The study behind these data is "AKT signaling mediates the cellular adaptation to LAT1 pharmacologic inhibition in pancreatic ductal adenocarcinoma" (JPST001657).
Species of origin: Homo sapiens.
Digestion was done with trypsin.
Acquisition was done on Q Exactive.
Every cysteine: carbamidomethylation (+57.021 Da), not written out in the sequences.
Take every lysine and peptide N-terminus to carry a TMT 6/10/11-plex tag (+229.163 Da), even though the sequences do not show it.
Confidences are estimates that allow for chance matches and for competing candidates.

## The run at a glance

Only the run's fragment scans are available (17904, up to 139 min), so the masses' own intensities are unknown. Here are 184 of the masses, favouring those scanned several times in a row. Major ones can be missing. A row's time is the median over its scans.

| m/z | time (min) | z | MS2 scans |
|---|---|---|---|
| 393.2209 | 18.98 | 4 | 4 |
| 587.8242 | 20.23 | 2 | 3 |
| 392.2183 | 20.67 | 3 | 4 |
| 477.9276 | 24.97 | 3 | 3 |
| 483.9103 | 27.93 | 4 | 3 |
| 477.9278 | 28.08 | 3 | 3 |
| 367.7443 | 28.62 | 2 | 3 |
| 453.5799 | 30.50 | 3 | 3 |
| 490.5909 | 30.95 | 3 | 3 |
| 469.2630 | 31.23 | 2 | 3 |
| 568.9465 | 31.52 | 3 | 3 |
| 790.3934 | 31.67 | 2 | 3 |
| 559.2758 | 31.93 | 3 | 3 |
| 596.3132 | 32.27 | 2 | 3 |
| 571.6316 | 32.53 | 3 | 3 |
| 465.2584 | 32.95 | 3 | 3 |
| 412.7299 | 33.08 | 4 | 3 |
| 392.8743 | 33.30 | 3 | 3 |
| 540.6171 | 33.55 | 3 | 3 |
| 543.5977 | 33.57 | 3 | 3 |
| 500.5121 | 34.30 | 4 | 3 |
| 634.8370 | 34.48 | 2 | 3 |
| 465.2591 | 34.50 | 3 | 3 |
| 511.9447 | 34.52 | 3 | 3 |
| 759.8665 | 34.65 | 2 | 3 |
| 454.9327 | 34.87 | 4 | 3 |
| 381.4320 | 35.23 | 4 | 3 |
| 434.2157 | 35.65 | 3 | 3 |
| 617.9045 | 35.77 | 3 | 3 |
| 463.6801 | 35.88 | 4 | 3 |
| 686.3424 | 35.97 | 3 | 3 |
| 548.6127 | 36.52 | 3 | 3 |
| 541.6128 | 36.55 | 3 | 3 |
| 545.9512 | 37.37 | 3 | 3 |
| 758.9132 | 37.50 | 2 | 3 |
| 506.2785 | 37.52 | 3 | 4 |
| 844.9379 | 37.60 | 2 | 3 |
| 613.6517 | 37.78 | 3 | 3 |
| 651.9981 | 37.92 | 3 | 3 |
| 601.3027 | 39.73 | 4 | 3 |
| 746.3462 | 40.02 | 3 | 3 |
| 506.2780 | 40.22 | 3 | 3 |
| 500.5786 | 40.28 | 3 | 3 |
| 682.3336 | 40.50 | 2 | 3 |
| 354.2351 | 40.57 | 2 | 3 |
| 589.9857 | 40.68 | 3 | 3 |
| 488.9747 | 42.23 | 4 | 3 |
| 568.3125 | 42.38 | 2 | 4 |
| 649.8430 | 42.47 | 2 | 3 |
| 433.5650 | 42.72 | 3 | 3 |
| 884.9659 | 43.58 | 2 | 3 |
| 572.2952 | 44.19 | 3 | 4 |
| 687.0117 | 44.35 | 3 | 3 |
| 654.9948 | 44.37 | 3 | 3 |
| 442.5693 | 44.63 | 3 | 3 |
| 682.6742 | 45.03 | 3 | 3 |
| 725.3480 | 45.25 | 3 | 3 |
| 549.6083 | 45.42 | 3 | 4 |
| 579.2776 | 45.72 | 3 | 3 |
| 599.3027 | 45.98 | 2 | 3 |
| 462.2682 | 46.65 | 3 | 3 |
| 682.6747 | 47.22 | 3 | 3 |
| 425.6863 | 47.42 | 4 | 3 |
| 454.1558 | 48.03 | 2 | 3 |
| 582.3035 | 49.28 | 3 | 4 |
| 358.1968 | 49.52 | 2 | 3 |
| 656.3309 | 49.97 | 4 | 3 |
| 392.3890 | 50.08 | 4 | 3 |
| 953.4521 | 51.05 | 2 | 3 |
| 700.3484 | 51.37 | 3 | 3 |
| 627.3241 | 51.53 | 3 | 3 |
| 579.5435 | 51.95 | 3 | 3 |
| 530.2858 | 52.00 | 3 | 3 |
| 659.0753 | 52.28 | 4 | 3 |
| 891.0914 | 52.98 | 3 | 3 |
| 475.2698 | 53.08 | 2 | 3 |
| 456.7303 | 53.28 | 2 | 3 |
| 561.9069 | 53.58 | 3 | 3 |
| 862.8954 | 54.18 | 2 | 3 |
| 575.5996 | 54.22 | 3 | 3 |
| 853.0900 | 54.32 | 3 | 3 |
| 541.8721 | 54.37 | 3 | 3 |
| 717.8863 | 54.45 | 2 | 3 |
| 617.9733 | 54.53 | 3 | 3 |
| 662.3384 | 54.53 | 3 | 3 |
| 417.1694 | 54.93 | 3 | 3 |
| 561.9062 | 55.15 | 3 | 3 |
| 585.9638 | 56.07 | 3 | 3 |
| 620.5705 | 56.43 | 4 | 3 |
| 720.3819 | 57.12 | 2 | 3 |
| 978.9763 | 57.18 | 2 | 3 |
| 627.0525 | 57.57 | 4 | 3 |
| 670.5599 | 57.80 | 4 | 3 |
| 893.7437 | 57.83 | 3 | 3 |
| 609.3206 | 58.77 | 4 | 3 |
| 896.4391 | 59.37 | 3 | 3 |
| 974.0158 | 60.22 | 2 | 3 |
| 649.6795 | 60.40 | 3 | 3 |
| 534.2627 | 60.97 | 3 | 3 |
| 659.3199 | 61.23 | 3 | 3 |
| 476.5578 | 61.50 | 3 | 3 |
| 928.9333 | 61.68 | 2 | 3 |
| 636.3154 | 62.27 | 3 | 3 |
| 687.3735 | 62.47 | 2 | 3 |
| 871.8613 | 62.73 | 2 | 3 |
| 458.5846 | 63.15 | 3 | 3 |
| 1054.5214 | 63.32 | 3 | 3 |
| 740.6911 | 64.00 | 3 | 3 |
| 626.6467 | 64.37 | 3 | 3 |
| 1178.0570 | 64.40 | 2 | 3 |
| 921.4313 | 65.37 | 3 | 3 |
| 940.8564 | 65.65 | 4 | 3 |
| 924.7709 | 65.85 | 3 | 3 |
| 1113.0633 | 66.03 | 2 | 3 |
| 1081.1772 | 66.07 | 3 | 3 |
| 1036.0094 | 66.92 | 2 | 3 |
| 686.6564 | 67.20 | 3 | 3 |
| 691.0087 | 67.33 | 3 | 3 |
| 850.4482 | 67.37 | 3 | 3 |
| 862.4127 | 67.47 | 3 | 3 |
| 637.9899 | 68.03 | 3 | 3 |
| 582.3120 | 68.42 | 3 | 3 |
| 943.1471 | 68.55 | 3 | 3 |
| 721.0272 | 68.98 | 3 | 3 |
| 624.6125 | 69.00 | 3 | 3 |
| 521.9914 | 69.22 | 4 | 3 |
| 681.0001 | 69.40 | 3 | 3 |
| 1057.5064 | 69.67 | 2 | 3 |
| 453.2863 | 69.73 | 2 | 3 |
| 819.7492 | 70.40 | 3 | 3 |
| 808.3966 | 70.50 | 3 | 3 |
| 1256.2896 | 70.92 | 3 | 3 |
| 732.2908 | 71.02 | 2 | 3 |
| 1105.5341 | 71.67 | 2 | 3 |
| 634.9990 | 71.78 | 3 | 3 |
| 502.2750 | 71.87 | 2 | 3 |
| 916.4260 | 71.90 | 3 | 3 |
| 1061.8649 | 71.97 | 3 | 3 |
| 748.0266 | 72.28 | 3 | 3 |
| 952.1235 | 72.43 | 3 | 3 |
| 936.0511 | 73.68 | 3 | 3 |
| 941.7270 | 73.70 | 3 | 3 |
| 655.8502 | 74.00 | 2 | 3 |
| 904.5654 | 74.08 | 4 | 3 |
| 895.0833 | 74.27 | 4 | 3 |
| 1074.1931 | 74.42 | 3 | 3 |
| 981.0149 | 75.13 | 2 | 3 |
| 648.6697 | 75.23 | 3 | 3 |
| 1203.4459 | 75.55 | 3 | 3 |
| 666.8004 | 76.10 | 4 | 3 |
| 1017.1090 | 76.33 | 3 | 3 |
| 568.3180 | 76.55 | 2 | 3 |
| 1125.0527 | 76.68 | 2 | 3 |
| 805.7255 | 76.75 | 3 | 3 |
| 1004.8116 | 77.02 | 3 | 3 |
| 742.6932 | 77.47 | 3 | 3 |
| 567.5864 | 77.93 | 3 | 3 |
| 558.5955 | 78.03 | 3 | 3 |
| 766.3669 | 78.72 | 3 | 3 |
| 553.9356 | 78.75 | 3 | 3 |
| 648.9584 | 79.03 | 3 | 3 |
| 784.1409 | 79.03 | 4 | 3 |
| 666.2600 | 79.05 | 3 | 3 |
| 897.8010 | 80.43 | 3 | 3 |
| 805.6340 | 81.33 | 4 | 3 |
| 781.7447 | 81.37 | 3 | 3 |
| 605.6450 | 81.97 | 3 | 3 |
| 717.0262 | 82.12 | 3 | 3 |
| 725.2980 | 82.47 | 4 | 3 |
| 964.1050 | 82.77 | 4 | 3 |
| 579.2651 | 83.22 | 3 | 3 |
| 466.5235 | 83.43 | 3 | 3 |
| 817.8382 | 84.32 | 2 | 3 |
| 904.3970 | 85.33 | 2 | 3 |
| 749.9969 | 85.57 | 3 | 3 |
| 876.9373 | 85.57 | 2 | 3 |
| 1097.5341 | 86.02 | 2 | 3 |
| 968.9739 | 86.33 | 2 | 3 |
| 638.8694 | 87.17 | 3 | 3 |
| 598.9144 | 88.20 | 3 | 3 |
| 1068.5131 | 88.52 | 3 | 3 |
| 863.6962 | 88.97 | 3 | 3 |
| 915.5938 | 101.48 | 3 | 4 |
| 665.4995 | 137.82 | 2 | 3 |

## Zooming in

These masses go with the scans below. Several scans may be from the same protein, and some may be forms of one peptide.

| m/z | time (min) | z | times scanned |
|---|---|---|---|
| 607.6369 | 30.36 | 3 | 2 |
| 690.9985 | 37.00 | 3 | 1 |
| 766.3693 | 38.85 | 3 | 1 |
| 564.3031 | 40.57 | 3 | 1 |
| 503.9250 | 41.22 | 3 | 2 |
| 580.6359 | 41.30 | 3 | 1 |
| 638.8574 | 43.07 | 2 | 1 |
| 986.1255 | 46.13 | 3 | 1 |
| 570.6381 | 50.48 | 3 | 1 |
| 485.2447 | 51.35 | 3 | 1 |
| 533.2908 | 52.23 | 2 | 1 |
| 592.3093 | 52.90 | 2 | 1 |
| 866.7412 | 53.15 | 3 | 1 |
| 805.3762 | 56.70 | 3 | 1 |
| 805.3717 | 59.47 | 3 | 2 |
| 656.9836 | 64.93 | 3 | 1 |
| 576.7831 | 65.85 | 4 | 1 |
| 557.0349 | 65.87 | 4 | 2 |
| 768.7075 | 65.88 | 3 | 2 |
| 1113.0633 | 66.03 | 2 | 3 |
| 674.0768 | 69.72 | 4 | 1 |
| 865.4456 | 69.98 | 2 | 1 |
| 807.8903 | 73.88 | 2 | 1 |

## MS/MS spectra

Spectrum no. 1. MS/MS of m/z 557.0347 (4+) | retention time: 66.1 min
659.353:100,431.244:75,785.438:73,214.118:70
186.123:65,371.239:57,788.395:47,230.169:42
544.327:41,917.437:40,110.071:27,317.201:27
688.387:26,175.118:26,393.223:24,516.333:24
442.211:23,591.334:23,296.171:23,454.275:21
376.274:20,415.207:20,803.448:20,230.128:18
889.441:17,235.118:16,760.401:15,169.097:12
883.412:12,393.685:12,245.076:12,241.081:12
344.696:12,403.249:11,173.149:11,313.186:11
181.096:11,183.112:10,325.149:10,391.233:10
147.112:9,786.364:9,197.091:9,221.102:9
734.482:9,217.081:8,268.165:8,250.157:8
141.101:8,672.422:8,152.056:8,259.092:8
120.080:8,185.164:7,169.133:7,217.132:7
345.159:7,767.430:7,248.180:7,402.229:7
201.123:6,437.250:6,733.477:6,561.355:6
Best hit: SNLDEEVNVIPPHT[Phospho]PVR - 0.99
Source protein: Retinoblastoma-associated protein (RB1, P06400)
Assignments:
y1: 175.12
y3: 371.24
y3++: 186.12
y5++: 345.16
y6: 786.36
y6++: 393.69
y7: 883.41
y7++: 442.21
b1: 317.20
b2: 431.24
b3: 544.33
b4: 659.35
b5: 788.40
b6: 917.44
y4-H3PO4: 454.28
y5-H3PO4: 591.33
y5-H3PO4++: 296.17
y6-H3PO4: 688.39
y6-H3PO4++: 344.70
y7-H3PO4: 785.44
y7-H3PO4++: 393.22
a2: 403.25
a3: 516.33
a5: 760.40
a6: 889.44
int(VN): 214.12
int(DE-CO): 217.08
int(PH): 235.12
int(EE-H2O): 241.08
int(DE): 245.08
int(EE): 259.09
int(VNV): 313.19
H immonium: 110.07
tag ion: 230.17

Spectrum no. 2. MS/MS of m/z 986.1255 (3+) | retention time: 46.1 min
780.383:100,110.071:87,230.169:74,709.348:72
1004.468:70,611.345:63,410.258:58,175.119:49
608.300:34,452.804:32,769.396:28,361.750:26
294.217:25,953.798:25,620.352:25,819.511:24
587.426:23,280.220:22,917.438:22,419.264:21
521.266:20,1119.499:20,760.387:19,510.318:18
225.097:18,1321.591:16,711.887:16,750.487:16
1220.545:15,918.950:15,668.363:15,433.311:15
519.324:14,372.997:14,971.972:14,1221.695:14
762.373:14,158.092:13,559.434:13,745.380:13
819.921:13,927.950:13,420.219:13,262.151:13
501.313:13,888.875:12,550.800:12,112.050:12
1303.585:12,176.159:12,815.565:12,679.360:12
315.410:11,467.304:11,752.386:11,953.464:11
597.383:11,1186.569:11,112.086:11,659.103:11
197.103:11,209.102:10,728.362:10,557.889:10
Best hit: KYS[Phospho]ISSDNSDTTDSHATSTSASR - 0.55 or KYSISS[Phospho]DNSDTTDSHATSTSASR - 0.20 or KYSIS[Phospho]SDNSDTTDSHATSTSASR - 0.20
The fragments leave the site open.
Source protein: E3 ubiquitin-protein ligase Jade-2 (JADE2, Q9NQC1)
Assignments (top candidate):
y1: 175.12
y2: 262.15
y4: 420.22
y5: 521.27
y6: 608.30
y7: 709.35
y8: 780.38
y9: 917.44
y10: 1004.47
y11: 1119.50
y12: 1220.55
y13: 1321.59
b1: 587.43
b1++: 294.22
b2: 750.49
y1-NH3: 158.09
y8-H2O: 762.37
y13-H2O: 1303.59
b3-H3PO4: 819.51
b3-H3PO4++: 410.26
b5-H3PO4++: 510.32
b7-H3PO4: 1221.70
b7-H3PO4++: 611.35
b8-H3PO4++: 668.36
b9-H3PO4++: 711.89
b10-H3PO4++: 769.40
b11-H3PO4++: 819.92
b13-H3PO4++: 927.95
a1: 559.43
precursor-H3PO4+++: 953.46
int(SH-CO): 197.10
int(HA): 209.10
int(SH): 225.10
H immonium: 110.07
R-NH3 immonium: 112.09
tag ion: 230.17
precursor-H3PO4+++ isotope: 953.80

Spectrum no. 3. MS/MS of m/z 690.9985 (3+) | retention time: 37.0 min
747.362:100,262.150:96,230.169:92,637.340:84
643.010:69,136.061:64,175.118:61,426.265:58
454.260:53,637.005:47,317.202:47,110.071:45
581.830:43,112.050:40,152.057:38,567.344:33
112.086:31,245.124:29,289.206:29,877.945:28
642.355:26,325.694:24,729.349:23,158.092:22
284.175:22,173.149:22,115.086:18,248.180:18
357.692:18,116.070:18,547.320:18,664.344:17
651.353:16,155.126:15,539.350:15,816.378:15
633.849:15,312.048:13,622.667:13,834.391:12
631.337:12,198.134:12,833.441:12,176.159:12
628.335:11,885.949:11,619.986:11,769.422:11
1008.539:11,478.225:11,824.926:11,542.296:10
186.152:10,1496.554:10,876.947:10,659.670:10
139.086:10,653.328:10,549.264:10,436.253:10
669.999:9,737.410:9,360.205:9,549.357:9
Best hit: SHLM[Oxidation]STVRS[Phospho]PTASESR - 0.50 or SHLM[Oxidation]S[Phospho]TVRSPTASESR - 0.30 or SHLM[Oxidation]ST[Phospho]VRSPTASESR - 0.15
The fragments leave the site open.
Source protein: Folliculin (FLCN, Q8NFG4)
Assignments (top candidate):
y1: 175.12
y2: 262.15
y4: 478.23
y5: 549.26
y7: 747.36
b1: 317.20
b2: 454.26
b3: 567.34
b3++: 284.18
b4++: 357.69
y1-NH3: 158.09
y2-NH3: 245.12
y7-H2O: 729.35
y8-H3PO4: 816.38
b2-H2O: 436.25
b5-CH4SO: 737.41
a1: 289.21
a2: 426.27
a3: 539.35
H immonium: 110.07
R-NH3 immonium: 112.09
tag ion: 230.17

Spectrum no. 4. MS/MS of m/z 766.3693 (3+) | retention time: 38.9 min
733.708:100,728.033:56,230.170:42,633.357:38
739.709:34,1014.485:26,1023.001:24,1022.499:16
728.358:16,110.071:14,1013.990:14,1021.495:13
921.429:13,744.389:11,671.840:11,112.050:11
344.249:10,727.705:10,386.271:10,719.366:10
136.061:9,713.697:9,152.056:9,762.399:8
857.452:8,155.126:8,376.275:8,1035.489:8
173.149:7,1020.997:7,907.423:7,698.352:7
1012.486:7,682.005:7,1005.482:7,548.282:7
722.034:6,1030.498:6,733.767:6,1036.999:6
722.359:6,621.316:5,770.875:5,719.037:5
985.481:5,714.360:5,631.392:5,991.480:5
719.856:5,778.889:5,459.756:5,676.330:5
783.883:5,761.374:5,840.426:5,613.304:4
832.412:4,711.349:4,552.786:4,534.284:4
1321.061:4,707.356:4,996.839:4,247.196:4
Best hit: RCLS[Phospho]ETHGEREPCK - 0.90 or RCLSET[Phospho]HGEREPCK - 0.10
The fragments leave the site open.
Source protein: E3 SUMO-protein ligase CBX4 (CBX4, O00257)
Assignments (top candidate):
y1: 376.28
y3: 633.36
y4: 762.40
y5++: 459.76
y7++: 552.79
y8++: 621.32
y9++: 671.84
b1: 386.27
y4-H2O: 744.39
y11-H3PO4++: 770.88
y13-H3PO4++: 907.42
b5-H3PO4: 857.45
b7-H3PO4++: 548.28
b10-H3PO4++: 719.37
b11-H3PO4++: 783.88
b12-H3PO4++: 832.41
a3: 631.39
precursor-H3PO4+++: 733.71
H immonium: 110.07
tag ion: 230.17

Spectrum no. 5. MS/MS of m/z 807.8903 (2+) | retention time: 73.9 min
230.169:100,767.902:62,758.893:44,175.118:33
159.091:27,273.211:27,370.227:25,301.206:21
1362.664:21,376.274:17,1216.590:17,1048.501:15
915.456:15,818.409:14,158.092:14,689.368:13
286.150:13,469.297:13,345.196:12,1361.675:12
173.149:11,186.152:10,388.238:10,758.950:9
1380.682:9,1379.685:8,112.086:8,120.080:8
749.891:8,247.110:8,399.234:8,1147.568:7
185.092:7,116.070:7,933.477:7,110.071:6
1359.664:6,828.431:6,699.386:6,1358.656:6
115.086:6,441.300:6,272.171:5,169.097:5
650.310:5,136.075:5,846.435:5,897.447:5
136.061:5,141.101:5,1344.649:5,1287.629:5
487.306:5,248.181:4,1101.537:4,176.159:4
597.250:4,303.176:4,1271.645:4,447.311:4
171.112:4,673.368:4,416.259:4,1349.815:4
Best hit: AS[Phospho]VTEESWLGAR - 0.99
Source protein: Nuclear factor of activated T-cells, cytoplasmic 1 (NFATC1, O95644)
Assignments:
y1: 175.12
y3: 303.18
y4: 416.26
y6: 689.37
y7: 818.41
y9: 1048.50
y10: 1147.57
b1: 301.21
y1-NH3: 158.09
y3-NH3: 286.15
y4-NH3: 399.23
y11-H3PO4: 1216.59
b2-H3PO4: 370.23
b3-H3PO4: 469.30
b4-H2O: 650.31
b5-H3PO4: 699.39
b6-H3PO4: 828.43
b7-H3PO4: 915.46
b8-H3PO4: 1101.54
b10-H3PO4: 1271.65
a1: 273.21
precursor-H3PO4++: 758.89
int(LG): 171.11
R-NH3 immonium: 112.09
W immonium: 159.09
tag ion: 230.17

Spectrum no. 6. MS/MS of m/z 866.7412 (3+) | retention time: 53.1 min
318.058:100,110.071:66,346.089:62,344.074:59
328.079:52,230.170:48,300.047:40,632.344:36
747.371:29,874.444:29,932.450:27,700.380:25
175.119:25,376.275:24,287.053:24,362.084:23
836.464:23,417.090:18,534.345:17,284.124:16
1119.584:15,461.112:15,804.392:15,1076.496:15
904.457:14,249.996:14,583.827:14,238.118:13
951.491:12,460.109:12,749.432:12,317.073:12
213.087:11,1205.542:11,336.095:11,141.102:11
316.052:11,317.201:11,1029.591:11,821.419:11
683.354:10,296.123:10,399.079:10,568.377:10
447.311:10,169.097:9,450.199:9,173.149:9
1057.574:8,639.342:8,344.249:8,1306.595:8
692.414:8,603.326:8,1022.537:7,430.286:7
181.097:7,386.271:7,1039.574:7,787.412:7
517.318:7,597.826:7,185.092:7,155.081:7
Best hit: RLS[Phospho]VSESSHTESDSSPPMTVR - 0.50 or RLSVS[Phospho]ESSHTESDSSPPMTVR - 0.25 or RLSVSES[Phospho]SHTESDSSPPMTVR - 0.15 or RLSVSESS[Phospho]HTESDSSPPMTVR - 0.10
The fragments leave the site open.
Source protein: Microtubule-associated serine/threonine-protein kinase 2 (MAST2, Q6P0Q8)
Assignments (top candidate):
y1: 175.12
y5: 603.33
y6: 700.38
y7: 787.41
y8: 874.44
y10: 1076.50
y11: 1205.54
y12: 1306.60
b1: 386.27
y6-NH3: 683.35
b3-H3PO4: 568.38
b8-H3PO4: 1057.57
b9-H3PO4++: 597.83
H immonium: 110.07
tag ion: 230.17

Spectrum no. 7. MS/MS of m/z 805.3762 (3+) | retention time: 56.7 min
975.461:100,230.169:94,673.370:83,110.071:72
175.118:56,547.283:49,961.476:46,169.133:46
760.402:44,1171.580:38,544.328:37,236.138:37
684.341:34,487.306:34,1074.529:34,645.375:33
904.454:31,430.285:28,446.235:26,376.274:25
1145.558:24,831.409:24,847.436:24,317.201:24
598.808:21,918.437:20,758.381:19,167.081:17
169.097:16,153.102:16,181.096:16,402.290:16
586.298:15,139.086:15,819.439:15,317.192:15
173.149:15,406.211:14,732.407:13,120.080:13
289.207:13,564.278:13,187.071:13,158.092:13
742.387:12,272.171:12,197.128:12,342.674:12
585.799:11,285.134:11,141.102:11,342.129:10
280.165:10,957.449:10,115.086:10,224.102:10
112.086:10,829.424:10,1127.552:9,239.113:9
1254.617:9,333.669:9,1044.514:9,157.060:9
Best hit: SLGGESSGGTT[Phospho]PVGSFHTEAAR - 0.95
Source protein: Rho guanine nucleotide exchange factor 11 (ARHGEF11, O15085)
Assignments:
y1: 175.12
y3: 317.19
y4: 446.24
y5: 547.28
y6: 684.34
y6++: 342.67
y7: 831.41
y8: 918.44
y9: 975.46
y10: 1074.53
y11: 1171.58
y11++: 586.30
b1: 317.20
b2: 430.29
b3: 487.31
b4: 544.33
b5: 673.37
b6: 760.40
b7: 847.44
b8: 904.45
b9: 961.48
y1-NH3: 158.09
y6-H2O++: 333.67
y9-H2O: 957.45
y12-H3PO4: 1254.62
b6-H2O: 742.39
b7-H2O: 829.42
b10-H2O: 1044.51
b11-H3PO4: 1145.56
a1: 289.21
a2: 402.29
a5: 645.38
a6: 732.41
a7: 819.44
int(PV-CO): 169.13
int(GE): 187.07
int(PV): 197.13
int(HT): 239.11
int(FH): 285.13
H immonium: 110.07
R-NH3 immonium: 112.09
F immonium: 120.08
tag ion: 230.17

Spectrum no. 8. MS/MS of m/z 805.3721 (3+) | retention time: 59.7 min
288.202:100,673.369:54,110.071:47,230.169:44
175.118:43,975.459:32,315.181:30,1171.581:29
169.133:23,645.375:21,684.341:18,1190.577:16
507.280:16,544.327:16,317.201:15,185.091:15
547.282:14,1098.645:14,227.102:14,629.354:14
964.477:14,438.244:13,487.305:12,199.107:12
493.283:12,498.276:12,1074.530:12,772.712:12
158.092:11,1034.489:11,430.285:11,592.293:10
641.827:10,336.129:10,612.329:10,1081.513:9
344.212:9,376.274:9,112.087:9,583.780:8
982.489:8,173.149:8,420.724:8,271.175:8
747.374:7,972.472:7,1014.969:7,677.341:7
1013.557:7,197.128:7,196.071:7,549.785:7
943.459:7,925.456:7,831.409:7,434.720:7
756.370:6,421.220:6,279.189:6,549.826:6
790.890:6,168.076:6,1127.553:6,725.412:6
Best hit: SLGGESS[Phospho]GGTTPVGSFHTEAAR - 0.45 or SLGGES[Phospho]SGGTTPVGSFHTEAAR - 0.25 or SLGGESSGGTT[Phospho]PVGSFHTEAAR - 0.15
The fragments leave the site open.
Source protein: Rho guanine nucleotide exchange factor 11 (ARHGEF11, O15085)
Assignments (top candidate):
y1: 175.12
y5: 547.28
y6: 684.34
y7: 831.41
y9: 975.46
y10: 1074.53
y11: 1171.58
b1: 317.20
b2: 430.29
b3: 487.31
b4: 544.33
b5: 673.37
y1-NH3: 158.09
b9-H3PO4: 943.46
a5: 645.38
precursor-H3PO4+++: 772.71
H immonium: 110.07
R-NH3 immonium: 112.09
tag ion: 230.17

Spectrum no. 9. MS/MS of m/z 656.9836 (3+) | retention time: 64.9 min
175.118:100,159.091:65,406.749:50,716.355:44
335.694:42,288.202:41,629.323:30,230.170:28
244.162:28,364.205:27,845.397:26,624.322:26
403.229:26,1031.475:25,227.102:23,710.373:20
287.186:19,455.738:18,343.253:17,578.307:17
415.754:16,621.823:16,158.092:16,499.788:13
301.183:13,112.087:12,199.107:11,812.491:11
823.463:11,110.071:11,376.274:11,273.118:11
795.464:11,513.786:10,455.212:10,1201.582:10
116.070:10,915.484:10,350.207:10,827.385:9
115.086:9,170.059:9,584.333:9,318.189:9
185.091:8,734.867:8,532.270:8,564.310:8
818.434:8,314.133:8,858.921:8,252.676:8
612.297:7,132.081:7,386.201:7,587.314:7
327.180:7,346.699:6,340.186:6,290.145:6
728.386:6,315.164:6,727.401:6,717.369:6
Best hit: TRNS[Phospho]GIWESPELDR - 0.99
Source protein: Rho guanine nucleotide exchange factor 11 (ARHGEF11, O15085)
Assignments:
y1: 175.12
y2: 290.15
y3: 403.23
y4: 532.27
y5: 629.32
y5++: 315.16
y6: 716.36
y7: 845.40
y8: 1031.48
y10: 1201.58
b2++: 244.16
b3++: 301.18
y1-NH3: 158.09
y2-NH3: 273.12
y3-NH3: 386.20
y5-NH3: 612.30
y7-H2O: 827.39
b3-NH3: 584.33
b4-H3PO4++: 335.69
b5-H3PO4: 727.40
b5-H3PO4++: 364.21
b7-H3PO4++: 513.79
b8-H3PO4++: 578.31
b9-H3PO4++: 621.82
b11-H3PO4++: 734.87
precursor-H3PO4+++: 624.32
int(SP): 185.09
int(PE-CO): 199.11
int(PE): 227.10
int(ESP): 314.13
int(PEL): 340.19
int(PELD): 455.21
R-NH3 immonium: 112.09
W immonium: 159.09
tag ion: 230.17

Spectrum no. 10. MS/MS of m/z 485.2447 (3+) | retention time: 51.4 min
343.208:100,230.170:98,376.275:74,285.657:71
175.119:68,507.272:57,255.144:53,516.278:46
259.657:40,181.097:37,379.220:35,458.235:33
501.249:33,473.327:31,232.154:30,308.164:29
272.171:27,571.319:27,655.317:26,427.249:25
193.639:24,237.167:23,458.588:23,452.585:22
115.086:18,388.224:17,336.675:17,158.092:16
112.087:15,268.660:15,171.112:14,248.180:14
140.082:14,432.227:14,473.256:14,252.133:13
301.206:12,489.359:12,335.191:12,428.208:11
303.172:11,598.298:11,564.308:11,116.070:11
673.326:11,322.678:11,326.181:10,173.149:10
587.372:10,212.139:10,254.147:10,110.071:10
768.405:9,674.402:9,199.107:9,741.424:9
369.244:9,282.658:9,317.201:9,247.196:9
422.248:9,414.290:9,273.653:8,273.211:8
Best hit: RCS[Phospho]GLLDAPR - 0.99
Source protein: Microtubule-associated serine/threonine-protein kinase 2 (MAST2, Q6P0Q8)
Assignments:
y1: 175.12
y2: 272.17
y3: 343.21
y4: 458.24
y5: 571.32
y7: 741.42
b1++: 193.64
b2++: 273.65
y1-NH3: 158.09
y2-NH3: 255.14
y3-NH3: 326.18
b3-H3PO4++: 308.16
b4-H3PO4++: 336.68
b7-H3PO4++: 507.27
precursor-H3PO4+++: 452.59
R-NH3 immonium: 112.09
tag ion: 230.17

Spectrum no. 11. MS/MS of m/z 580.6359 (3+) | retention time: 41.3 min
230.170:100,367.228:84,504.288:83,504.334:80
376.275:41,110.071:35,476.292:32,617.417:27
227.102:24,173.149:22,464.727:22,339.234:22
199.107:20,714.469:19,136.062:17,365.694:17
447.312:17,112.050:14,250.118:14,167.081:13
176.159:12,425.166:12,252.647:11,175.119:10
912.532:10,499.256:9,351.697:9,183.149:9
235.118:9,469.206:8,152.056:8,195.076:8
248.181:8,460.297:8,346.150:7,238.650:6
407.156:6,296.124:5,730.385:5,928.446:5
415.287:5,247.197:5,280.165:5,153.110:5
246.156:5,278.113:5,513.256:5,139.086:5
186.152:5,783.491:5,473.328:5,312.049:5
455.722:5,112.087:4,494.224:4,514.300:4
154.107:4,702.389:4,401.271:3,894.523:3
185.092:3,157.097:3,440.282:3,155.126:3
Best hit: HHPEES[Phospho]PLGAK - 0.99
Source protein: SMC5-SMC6 complex localization factor protein 2 (SLF2, Q8IX21)
Assignments:
y1: 376.28
y2: 447.31
y3: 504.33
y4: 617.42
y5: 714.47
b1: 367.23
b2: 504.29
b2++: 252.65
b4: 730.39
b4++: 365.69
y6-H3PO4: 783.49
y7-H3PO4: 912.53
b6-H3PO4: 928.45
b6-H3PO4++: 464.73
b7-H3PO4++: 513.26
a1: 339.23
a2: 476.29
a4: 702.39
int(PE-CO): 199.11
int(PE): 227.10
int(HP): 235.12
H immonium: 110.07
tag ion: 230.17

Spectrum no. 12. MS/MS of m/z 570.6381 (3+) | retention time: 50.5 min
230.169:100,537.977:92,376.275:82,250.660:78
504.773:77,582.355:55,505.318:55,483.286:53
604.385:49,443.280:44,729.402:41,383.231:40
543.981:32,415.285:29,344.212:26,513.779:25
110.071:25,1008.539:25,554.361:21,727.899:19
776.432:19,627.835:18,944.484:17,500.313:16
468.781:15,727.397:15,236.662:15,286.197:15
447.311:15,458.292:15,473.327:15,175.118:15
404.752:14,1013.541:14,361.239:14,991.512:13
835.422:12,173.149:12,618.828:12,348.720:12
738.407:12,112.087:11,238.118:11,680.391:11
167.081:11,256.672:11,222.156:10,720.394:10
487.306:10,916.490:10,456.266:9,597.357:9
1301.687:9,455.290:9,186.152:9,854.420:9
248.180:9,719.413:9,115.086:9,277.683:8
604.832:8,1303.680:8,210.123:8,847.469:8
Best hit: NRVPS[Phospho]AGDVEK - 0.99
Source protein: Mitochondrial import receptor subunit TOM34 (TOMM34, Q15785)
Assignments:
y1: 376.28
y2: 505.32
y3: 604.39
y4: 719.41
y5: 776.43
y6: 847.47
b1: 344.21
b2: 500.31
b2++: 250.66
b4++: 348.72
y2-H2O: 487.31
y7-H3PO4: 916.49
y8-H3PO4: 1013.54
b2-NH3: 483.29
b3-NH3: 582.36
b5-H3PO4++: 383.23
b8-H3PO4: 1008.54
b8-H3PO4++: 504.77
b10-H3PO4++: 618.83
precursor-H3PO4+++: 537.98
R-NH3 immonium: 112.09
tag ion: 230.17

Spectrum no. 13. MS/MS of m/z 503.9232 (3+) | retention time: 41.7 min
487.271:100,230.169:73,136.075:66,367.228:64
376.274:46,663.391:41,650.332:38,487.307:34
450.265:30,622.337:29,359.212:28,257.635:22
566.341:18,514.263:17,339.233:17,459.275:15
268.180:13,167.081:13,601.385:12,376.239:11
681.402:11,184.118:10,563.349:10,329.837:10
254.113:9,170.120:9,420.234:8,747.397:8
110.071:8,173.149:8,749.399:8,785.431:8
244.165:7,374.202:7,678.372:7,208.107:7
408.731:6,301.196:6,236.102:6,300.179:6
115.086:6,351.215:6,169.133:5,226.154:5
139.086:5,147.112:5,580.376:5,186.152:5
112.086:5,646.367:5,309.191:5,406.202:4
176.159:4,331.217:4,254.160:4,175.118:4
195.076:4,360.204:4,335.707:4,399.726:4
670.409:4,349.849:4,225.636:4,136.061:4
Best hit: HM[Oxidation]LDS[Phospho]PQK - 0.99
Source protein: SMC5-SMC6 complex localization factor protein 2 (SLF2, Q8IX21)
Assignments:
y1: 376.27
y3: 601.39
y3++: 301.20
b1: 367.23
b1++: 184.12
b2: 514.26
b2++: 257.64
y2-NH3: 487.31
y4-H3PO4: 670.41
y4-H3PO4++: 335.71
y5-H3PO4: 785.43
b2-CH4SO: 450.27
b3-CH4SO: 563.35
b4-CH4SO: 678.37
b5-H3PO4++: 406.20
a1: 339.23
H immonium: 110.07
tag ion: 230.17

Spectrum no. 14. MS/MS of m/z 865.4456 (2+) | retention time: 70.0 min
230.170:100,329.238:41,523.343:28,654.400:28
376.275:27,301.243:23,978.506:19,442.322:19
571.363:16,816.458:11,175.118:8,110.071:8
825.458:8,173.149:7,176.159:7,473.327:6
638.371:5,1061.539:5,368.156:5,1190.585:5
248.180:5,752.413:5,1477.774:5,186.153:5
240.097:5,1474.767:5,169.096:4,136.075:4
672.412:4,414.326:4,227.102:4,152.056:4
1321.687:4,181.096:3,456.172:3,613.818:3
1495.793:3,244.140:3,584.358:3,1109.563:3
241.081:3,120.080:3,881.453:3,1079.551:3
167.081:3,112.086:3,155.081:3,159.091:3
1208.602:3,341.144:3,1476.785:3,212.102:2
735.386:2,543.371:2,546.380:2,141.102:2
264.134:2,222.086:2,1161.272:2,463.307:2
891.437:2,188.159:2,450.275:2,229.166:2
Best hit: VIET[Phospho]PENDFK - 0.99
Source protein: Nuclear speckle splicing regulatory protein 1 (NSRP1, Q9H0G5)
Assignments:
y1: 376.28
y2: 523.34
y3: 638.37
y4: 752.41
y5: 881.45
y6: 978.51
b1: 329.24
b2: 442.32
b3: 571.36
y4-NH3: 735.39
y7-H3PO4: 1061.54
y8-H3PO4: 1190.59
b4-H3PO4: 654.40
b8-H3PO4: 1109.56
a1: 301.24
a2: 414.33
a3: 543.37
precursor-H3PO4++: 816.46
int(PE): 227.10
int(PEN): 341.14
int(PEND): 456.17
F immonium: 120.08
tag ion: 230.17

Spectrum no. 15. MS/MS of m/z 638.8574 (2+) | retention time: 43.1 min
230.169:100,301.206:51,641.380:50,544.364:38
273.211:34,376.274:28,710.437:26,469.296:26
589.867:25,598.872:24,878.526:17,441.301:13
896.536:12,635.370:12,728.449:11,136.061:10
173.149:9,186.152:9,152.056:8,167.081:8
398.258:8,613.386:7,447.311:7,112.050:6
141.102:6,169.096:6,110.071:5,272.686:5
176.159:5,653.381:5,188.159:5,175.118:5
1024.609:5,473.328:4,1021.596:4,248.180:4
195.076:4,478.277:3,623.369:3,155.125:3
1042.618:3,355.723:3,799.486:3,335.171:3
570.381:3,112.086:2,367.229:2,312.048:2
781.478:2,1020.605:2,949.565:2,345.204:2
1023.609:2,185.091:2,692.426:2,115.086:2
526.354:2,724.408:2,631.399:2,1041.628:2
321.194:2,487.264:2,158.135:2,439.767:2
Best hit: APAPS[Phospho]PAK - 0.95
Source protein: Paralemmin-1 (PALM, O75781)
Assignments:
y1: 376.27
y2: 447.31
y3: 544.36
b1: 301.21
b2: 398.26
b3: 469.30
y3-H2O: 526.35
y4-H3PO4: 613.39
y5-H3PO4: 710.44
y5-H3PO4++: 355.72
y6-H3PO4: 781.48
y7-H3PO4: 878.53
y7-H3PO4++: 439.77
b5-H3PO4: 635.37
a1: 273.21
a3: 441.30
precursor-H3PO4++: 589.87
int(PA-CO): 141.10
int(PA): 169.10
tag ion: 230.17

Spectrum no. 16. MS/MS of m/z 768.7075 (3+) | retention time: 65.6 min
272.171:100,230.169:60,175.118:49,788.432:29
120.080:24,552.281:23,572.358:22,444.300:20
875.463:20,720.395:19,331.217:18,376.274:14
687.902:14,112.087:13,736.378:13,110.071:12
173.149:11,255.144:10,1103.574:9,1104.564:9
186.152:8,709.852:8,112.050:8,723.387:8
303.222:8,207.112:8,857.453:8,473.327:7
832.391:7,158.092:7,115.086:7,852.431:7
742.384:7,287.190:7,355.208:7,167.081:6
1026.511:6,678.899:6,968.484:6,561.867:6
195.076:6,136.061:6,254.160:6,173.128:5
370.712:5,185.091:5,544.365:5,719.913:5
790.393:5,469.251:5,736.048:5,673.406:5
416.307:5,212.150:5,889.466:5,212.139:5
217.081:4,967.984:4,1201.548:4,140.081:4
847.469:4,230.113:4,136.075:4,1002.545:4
Best hit: TLQTDSIDSFETQRT[Phospho]PR - 0.98
Source protein: Retinoblastoma-associated protein (RB1, P06400)
Assignments:
y1: 175.12
y2: 272.17
b1: 331.22
b2: 444.30
b3: 572.36
b4: 673.41
b5: 788.43
b6: 875.46
b8: 1103.57
y1-NH3: 158.09
y2-H2O: 254.16
y2-NH3: 255.14
y3-H3PO4: 355.21
y6-H3PO4++: 370.71
y9-H3PO4++: 552.28
y12-H3PO4++: 709.85
b6-H2O: 857.45
b15-H3PO4++: 967.98
a1: 303.22
a2: 416.31
a3: 544.37
a6: 847.47
precursor-H3PO4+++: 736.05
int(TD): 217.08
int(QT): 230.11
R-NH3 immonium: 112.09
F immonium: 120.08
tag ion: 230.17
precursor-H3PO4+++ isotope: 736.38
b15-H3PO4++ isotope: 968.48

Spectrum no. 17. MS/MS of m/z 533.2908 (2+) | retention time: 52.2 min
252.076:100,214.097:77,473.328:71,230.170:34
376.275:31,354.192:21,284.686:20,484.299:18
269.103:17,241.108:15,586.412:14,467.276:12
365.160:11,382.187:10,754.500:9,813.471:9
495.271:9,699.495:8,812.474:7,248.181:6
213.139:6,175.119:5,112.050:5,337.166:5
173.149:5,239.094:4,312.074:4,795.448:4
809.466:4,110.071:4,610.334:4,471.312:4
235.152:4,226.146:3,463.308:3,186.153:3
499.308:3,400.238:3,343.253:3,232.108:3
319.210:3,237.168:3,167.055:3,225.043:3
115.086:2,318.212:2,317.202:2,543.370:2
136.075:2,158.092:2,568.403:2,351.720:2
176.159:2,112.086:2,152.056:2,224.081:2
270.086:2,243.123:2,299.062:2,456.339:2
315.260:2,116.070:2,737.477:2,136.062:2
Best hit: no confident match

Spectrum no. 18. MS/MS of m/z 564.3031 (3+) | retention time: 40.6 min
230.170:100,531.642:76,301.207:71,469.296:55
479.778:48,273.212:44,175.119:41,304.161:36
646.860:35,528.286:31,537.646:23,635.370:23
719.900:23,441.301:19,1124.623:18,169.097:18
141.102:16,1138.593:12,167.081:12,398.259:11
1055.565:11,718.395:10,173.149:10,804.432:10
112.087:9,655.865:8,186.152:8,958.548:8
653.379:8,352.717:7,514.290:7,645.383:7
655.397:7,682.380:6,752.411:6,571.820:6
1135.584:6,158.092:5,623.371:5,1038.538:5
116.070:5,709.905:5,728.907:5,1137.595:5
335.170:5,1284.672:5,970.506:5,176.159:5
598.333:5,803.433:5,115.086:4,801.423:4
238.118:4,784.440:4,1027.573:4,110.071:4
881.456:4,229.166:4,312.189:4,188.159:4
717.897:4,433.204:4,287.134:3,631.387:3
Compared with scan 15, this peptide measures about 414.19 Da heavier. Recurring here: scan 15's b1, b2 and b3. Shifted by that mass: scan 15's y3 to 958.55 (y6 here).
Best hit: APAPS[Phospho]PAKEER - 0.99
Source protein: Paralemmin-1 (PALM, O75781)
Assignments:
y1: 175.12
y2: 304.16
y3: 433.20
y6: 958.55
y6++: 479.78
b1: 301.21
b2: 398.26
b3: 469.30
y1-NH3: 158.09
y2-NH3: 287.13
y7-H3PO4: 1027.57
y7-H3PO4++: 514.29
y8-H3PO4: 1124.62
y9-H3PO4++: 598.33
y10-H3PO4++: 646.86
b5-H3PO4: 635.37
b9-H3PO4++: 645.38
b10-H3PO4++: 709.91
a1: 273.21
a3: 441.30
precursor-H3PO4+++: 531.64
int(PA-CO): 141.10
int(PA): 169.10
int(PAKE): 655.40
int(PAKEE): 784.44
R-NH3 immonium: 112.09
tag ion: 230.17

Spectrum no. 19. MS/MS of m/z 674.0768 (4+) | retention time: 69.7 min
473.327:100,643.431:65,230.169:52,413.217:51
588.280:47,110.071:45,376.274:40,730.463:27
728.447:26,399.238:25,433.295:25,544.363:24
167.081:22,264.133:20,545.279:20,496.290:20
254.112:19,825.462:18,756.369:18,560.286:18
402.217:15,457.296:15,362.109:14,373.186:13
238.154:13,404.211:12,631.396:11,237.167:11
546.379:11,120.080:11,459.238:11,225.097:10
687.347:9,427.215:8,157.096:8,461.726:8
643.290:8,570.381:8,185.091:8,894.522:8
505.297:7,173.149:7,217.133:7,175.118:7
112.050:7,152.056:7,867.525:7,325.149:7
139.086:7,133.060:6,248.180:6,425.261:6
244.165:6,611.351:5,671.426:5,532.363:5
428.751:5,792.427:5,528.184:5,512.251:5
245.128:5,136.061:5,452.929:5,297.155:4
Best hit: GDGEVS[Phospho]PSTEDAPFQHSPLGK - 0.95
Source protein: Germinal-center associated nuclear protein (MCM3AP, O60318)
Assignments:
y1: 376.27
y2: 433.30
y3: 546.38
y4: 643.43
y5: 730.46
y6: 867.53
b2: 402.22
b3: 459.24
b4: 588.28
b5: 687.35
y6-H2O++: 425.26
y9-H2O++: 611.35
b6-H3PO4: 756.37
a4: 560.29
int(PFQ): 373.19
H immonium: 110.07
F immonium: 120.08
tag ion: 230.17

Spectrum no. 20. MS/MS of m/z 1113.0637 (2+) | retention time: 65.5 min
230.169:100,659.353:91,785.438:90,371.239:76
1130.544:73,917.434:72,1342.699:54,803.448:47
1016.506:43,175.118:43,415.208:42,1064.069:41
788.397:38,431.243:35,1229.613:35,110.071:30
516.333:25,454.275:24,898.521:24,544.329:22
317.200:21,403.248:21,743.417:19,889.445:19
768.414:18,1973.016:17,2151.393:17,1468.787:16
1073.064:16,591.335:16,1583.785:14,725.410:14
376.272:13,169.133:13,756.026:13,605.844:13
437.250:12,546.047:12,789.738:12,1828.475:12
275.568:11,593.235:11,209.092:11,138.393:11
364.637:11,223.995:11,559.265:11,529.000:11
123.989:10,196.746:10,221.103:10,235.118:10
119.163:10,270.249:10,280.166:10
Same neutral mass as scan 1, at another charge. Shared peaks include scan 1's b1, b2, b3, b4, b5, b6, y1 and y3.
Best hit: SNLDEEVNVIPPHT[Phospho]PVR - 0.99
Source protein: Retinoblastoma-associated protein (RB1, P06400)
Assignments:
y1: 175.12
y3: 371.24
b1: 317.20
b2: 431.24
b3: 544.33
b4: 659.35
b5: 788.40
b6: 917.43
b7: 1016.51
b8: 1130.54
b9: 1229.61
b10: 1342.70
y4-H3PO4: 454.28
y5-H3PO4: 591.34
y7-H3PO4: 785.44
y8-H3PO4: 898.52
y13-H3PO4: 1468.79
a2: 403.25
a3: 516.33
a6: 889.45
precursor-H3PO4++: 1064.07
int(PH): 235.12
H immonium: 110.07
tag ion: 230.17

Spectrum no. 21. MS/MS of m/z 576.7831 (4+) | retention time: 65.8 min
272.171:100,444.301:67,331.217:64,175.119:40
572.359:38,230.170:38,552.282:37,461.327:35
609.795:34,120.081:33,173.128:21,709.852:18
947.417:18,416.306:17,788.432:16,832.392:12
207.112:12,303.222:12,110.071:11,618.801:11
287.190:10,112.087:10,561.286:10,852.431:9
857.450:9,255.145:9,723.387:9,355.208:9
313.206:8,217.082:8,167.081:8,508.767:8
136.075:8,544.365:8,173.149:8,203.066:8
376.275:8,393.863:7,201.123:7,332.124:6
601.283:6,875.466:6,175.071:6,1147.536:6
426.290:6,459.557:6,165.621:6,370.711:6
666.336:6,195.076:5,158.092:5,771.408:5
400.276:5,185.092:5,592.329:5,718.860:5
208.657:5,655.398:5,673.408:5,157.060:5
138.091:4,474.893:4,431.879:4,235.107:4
The same neutral mass as scan 16, in a different charge state and at about the same time. The peaks in common include that scan's b1, b2, b3, b4, b5, b6, y1 and y2.
Best hit: TLQTDSIDSFETQRT[Phospho]PR - 0.95
Source protein: Retinoblastoma-associated protein (RB1, P06400)
Assignments:
y1: 175.12
y2: 272.17
b1: 331.22
b2: 444.30
b3: 572.36
b4: 673.41
b5: 788.43
b6: 875.47
y1-NH3: 158.09
y2-NH3: 255.15
y3-H3PO4: 355.21
y6-H3PO4++: 370.71
y8-H3PO4++: 508.77
y10-H3PO4++: 609.80
y11-H3PO4++: 666.34
y12-H3PO4++: 709.85
b2-H2O: 426.29
b4-H2O: 655.40
b5-NH3: 771.41
b6-H2O: 857.45
a1: 303.22
a2: 416.31
a3: 544.37
precursor-H3PO4++++: 552.28
int(SI-CO): 173.13
int(DS-CO): 175.07
int(SI): 201.12
int(DS): 203.07
int(SF-CO): 207.11
int(TD): 217.08
int(SF): 235.11
R-NH3 immonium: 112.09
F immonium: 120.08
tag ion: 230.17

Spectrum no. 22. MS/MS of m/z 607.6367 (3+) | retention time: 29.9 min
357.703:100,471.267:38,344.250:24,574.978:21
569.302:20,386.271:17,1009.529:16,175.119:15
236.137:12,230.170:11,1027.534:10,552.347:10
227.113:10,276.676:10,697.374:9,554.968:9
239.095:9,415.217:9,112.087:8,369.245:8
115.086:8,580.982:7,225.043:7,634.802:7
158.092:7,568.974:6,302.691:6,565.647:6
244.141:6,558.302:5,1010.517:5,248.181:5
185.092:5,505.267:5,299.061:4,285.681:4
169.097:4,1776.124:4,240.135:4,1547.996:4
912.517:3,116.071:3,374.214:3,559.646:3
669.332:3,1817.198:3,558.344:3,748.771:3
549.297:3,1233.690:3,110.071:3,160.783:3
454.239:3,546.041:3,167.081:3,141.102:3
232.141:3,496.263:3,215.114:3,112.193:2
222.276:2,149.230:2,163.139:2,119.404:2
Best hit: RPS[Phospho]PTSGDSRPAAGR - 0.85 or RPSPTS[Phospho]GDSRPAAGR - 0.05 or RPSPT[Phospho]SGDSRPAAGR - 0.05
The fragments leave the site open.
Source protein: RNA exonuclease 1 homolog (REXO1, Q8N1G1)
Assignments (top candidate):
y1: 175.12
y2: 232.14
y4: 374.21
y5: 471.27
y5++: 236.14
y7++: 357.70
y8++: 415.22
b1: 386.27
y1-NH3: 158.09
y2-NH3: 215.11
y5-NH3: 454.24
y7-NH3: 697.37
y14-H3PO4++: 669.33
b3-H3PO4: 552.35
b3-H3PO4++: 276.68
b8-H3PO4: 1009.53
b8-H3PO4++: 505.27
precursor-H3PO4+++: 574.98
int(PA-CO): 141.10
int(PA): 169.10
int(PAA): 240.14
int(SR): 244.14
R-NH3 immonium: 112.09
tag ion: 230.17

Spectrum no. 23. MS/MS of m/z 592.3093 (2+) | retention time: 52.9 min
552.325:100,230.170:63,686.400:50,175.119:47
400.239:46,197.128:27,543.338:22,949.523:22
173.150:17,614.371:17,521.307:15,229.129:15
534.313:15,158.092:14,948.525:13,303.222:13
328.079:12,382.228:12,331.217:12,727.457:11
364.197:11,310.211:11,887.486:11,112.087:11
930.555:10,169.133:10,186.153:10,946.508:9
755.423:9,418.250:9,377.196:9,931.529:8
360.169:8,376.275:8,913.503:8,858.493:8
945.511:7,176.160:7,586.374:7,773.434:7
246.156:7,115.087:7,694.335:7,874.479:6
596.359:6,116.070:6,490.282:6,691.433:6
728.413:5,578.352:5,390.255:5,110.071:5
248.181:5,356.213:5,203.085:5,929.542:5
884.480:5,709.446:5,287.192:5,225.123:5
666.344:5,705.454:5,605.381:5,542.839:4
Best hit: TS[Phospho]PVIMAR - 0.98
Source protein: Rho guanine nucleotide exchange factor 11 (ARHGEF11, O15085)
Assignments:
y1: 175.12
y2: 246.16
y3: 377.20
y4: 490.28
y6: 686.40
b1: 331.22
b4: 694.34
y1-NH3: 158.09
y2-NH3: 229.13
y3-NH3: 360.17
y7-H3PO4: 755.42
b2-H3PO4: 400.24
b4-H3PO4: 596.36
b5-H3PO4: 709.45
a1: 303.22
a4: 666.34
int(PVI): 310.21
R-NH3 immonium: 112.09
tag ion: 230.17

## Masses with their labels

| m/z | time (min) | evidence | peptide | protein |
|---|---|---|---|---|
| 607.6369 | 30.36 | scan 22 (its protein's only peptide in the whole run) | RPS[Phospho]PTSGDSRPAAGR (site uncertain) | REXO1 (rests on one peptide) |
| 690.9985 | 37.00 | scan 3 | SHLM[Oxidation]STVRS[Phospho]PTASESR (site uncertain) | FLCN |
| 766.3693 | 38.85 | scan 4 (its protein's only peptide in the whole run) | RCLS[Phospho]ETHGEREPCK (site uncertain) | CBX4 (rests on one peptide) |
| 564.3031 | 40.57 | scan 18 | APAPS[Phospho]PAKEER | PALM |
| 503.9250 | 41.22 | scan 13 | HM[Oxidation]LDS[Phospho]PQK | SLF2 |
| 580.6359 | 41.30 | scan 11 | HHPEES[Phospho]PLGAK | SLF2 |
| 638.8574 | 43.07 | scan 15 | APAPS[Phospho]PAK | PALM |
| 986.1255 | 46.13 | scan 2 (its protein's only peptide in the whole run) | KYS[Phospho]ISSDNSDTTDSHATSTSASR (site uncertain) | JADE2 (rests on one peptide) |
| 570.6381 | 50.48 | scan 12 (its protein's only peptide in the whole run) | NRVPS[Phospho]AGDVEK | TOMM34 (rests on one peptide) |
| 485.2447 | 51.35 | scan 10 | RCS[Phospho]GLLDAPR | MAST2 |
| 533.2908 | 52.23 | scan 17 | unassigned | - |
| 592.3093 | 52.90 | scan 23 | TS[Phospho]PVIMAR | ARHGEF11 |
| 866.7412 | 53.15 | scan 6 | RLS[Phospho]VSESSHTESDSSPPMTVR (site uncertain) | MAST2 |
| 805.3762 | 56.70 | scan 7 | SLGGESSGGTT[Phospho]PVGSFHTEAAR | ARHGEF11 |
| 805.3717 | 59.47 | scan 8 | SLGGESS[Phospho]GGTTPVGSFHTEAAR (site uncertain) | ARHGEF11 |
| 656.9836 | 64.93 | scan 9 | TRNS[Phospho]GIWESPELDR | ARHGEF11 |
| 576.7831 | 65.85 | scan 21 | TLQTDSIDSFETQRT[Phospho]PR | RB1 |
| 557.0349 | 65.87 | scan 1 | SNLDEEVNVIPPHT[Phospho]PVR | RB1 |
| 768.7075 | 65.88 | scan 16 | TLQTDSIDSFETQRT[Phospho]PR | RB1 |
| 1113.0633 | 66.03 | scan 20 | SNLDEEVNVIPPHT[Phospho]PVR | RB1 |
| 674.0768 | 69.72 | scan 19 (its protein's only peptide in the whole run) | GDGEVS[Phospho]PSTEDAPFQHSPLGK | MCM3AP (rests on one peptide) |
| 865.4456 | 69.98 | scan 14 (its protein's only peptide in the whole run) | VIET[Phospho]PENDFK | NSRP1 (rests on one peptide) |
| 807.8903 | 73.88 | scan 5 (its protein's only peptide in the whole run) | AS[Phospho]VTEESWLGAR | NFATC1 (rests on one peptide) |

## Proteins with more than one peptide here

- Scans 1, 16, 20 and 21: 2 peptides of Retinoblastoma-associated protein (RB1, P06400). These scans cover residues 342-358 and 360-376 of its 928 residues.
- Scans 6 and 10: 2 peptides of Microtubule-associated serine/threonine-protein kinase 2 (MAST2, Q6P0Q8). These scans cover residues 907-927 and 929-938 of its 1798 residues.
- Scans 7, 8, 9 and 23: 3 peptides of Rho guanine nucleotide exchange factor 11 (ARHGEF11, O15085). These scans cover residues 254-261, 1292-1305 and 1452-1473 of its 1522 residues.
- Scans 11 and 13: 2 peptides of SMC5-SMC6 complex localization factor protein 2 (SLF2, Q8IX21). These scans cover residues 64-71 and 225-235 of its 1173 residues.
- Scans 15 and 18: 2 peptides of Paralemmin-1 (PALM, O75781). These scans cover residues 120-130 of its 387 residues.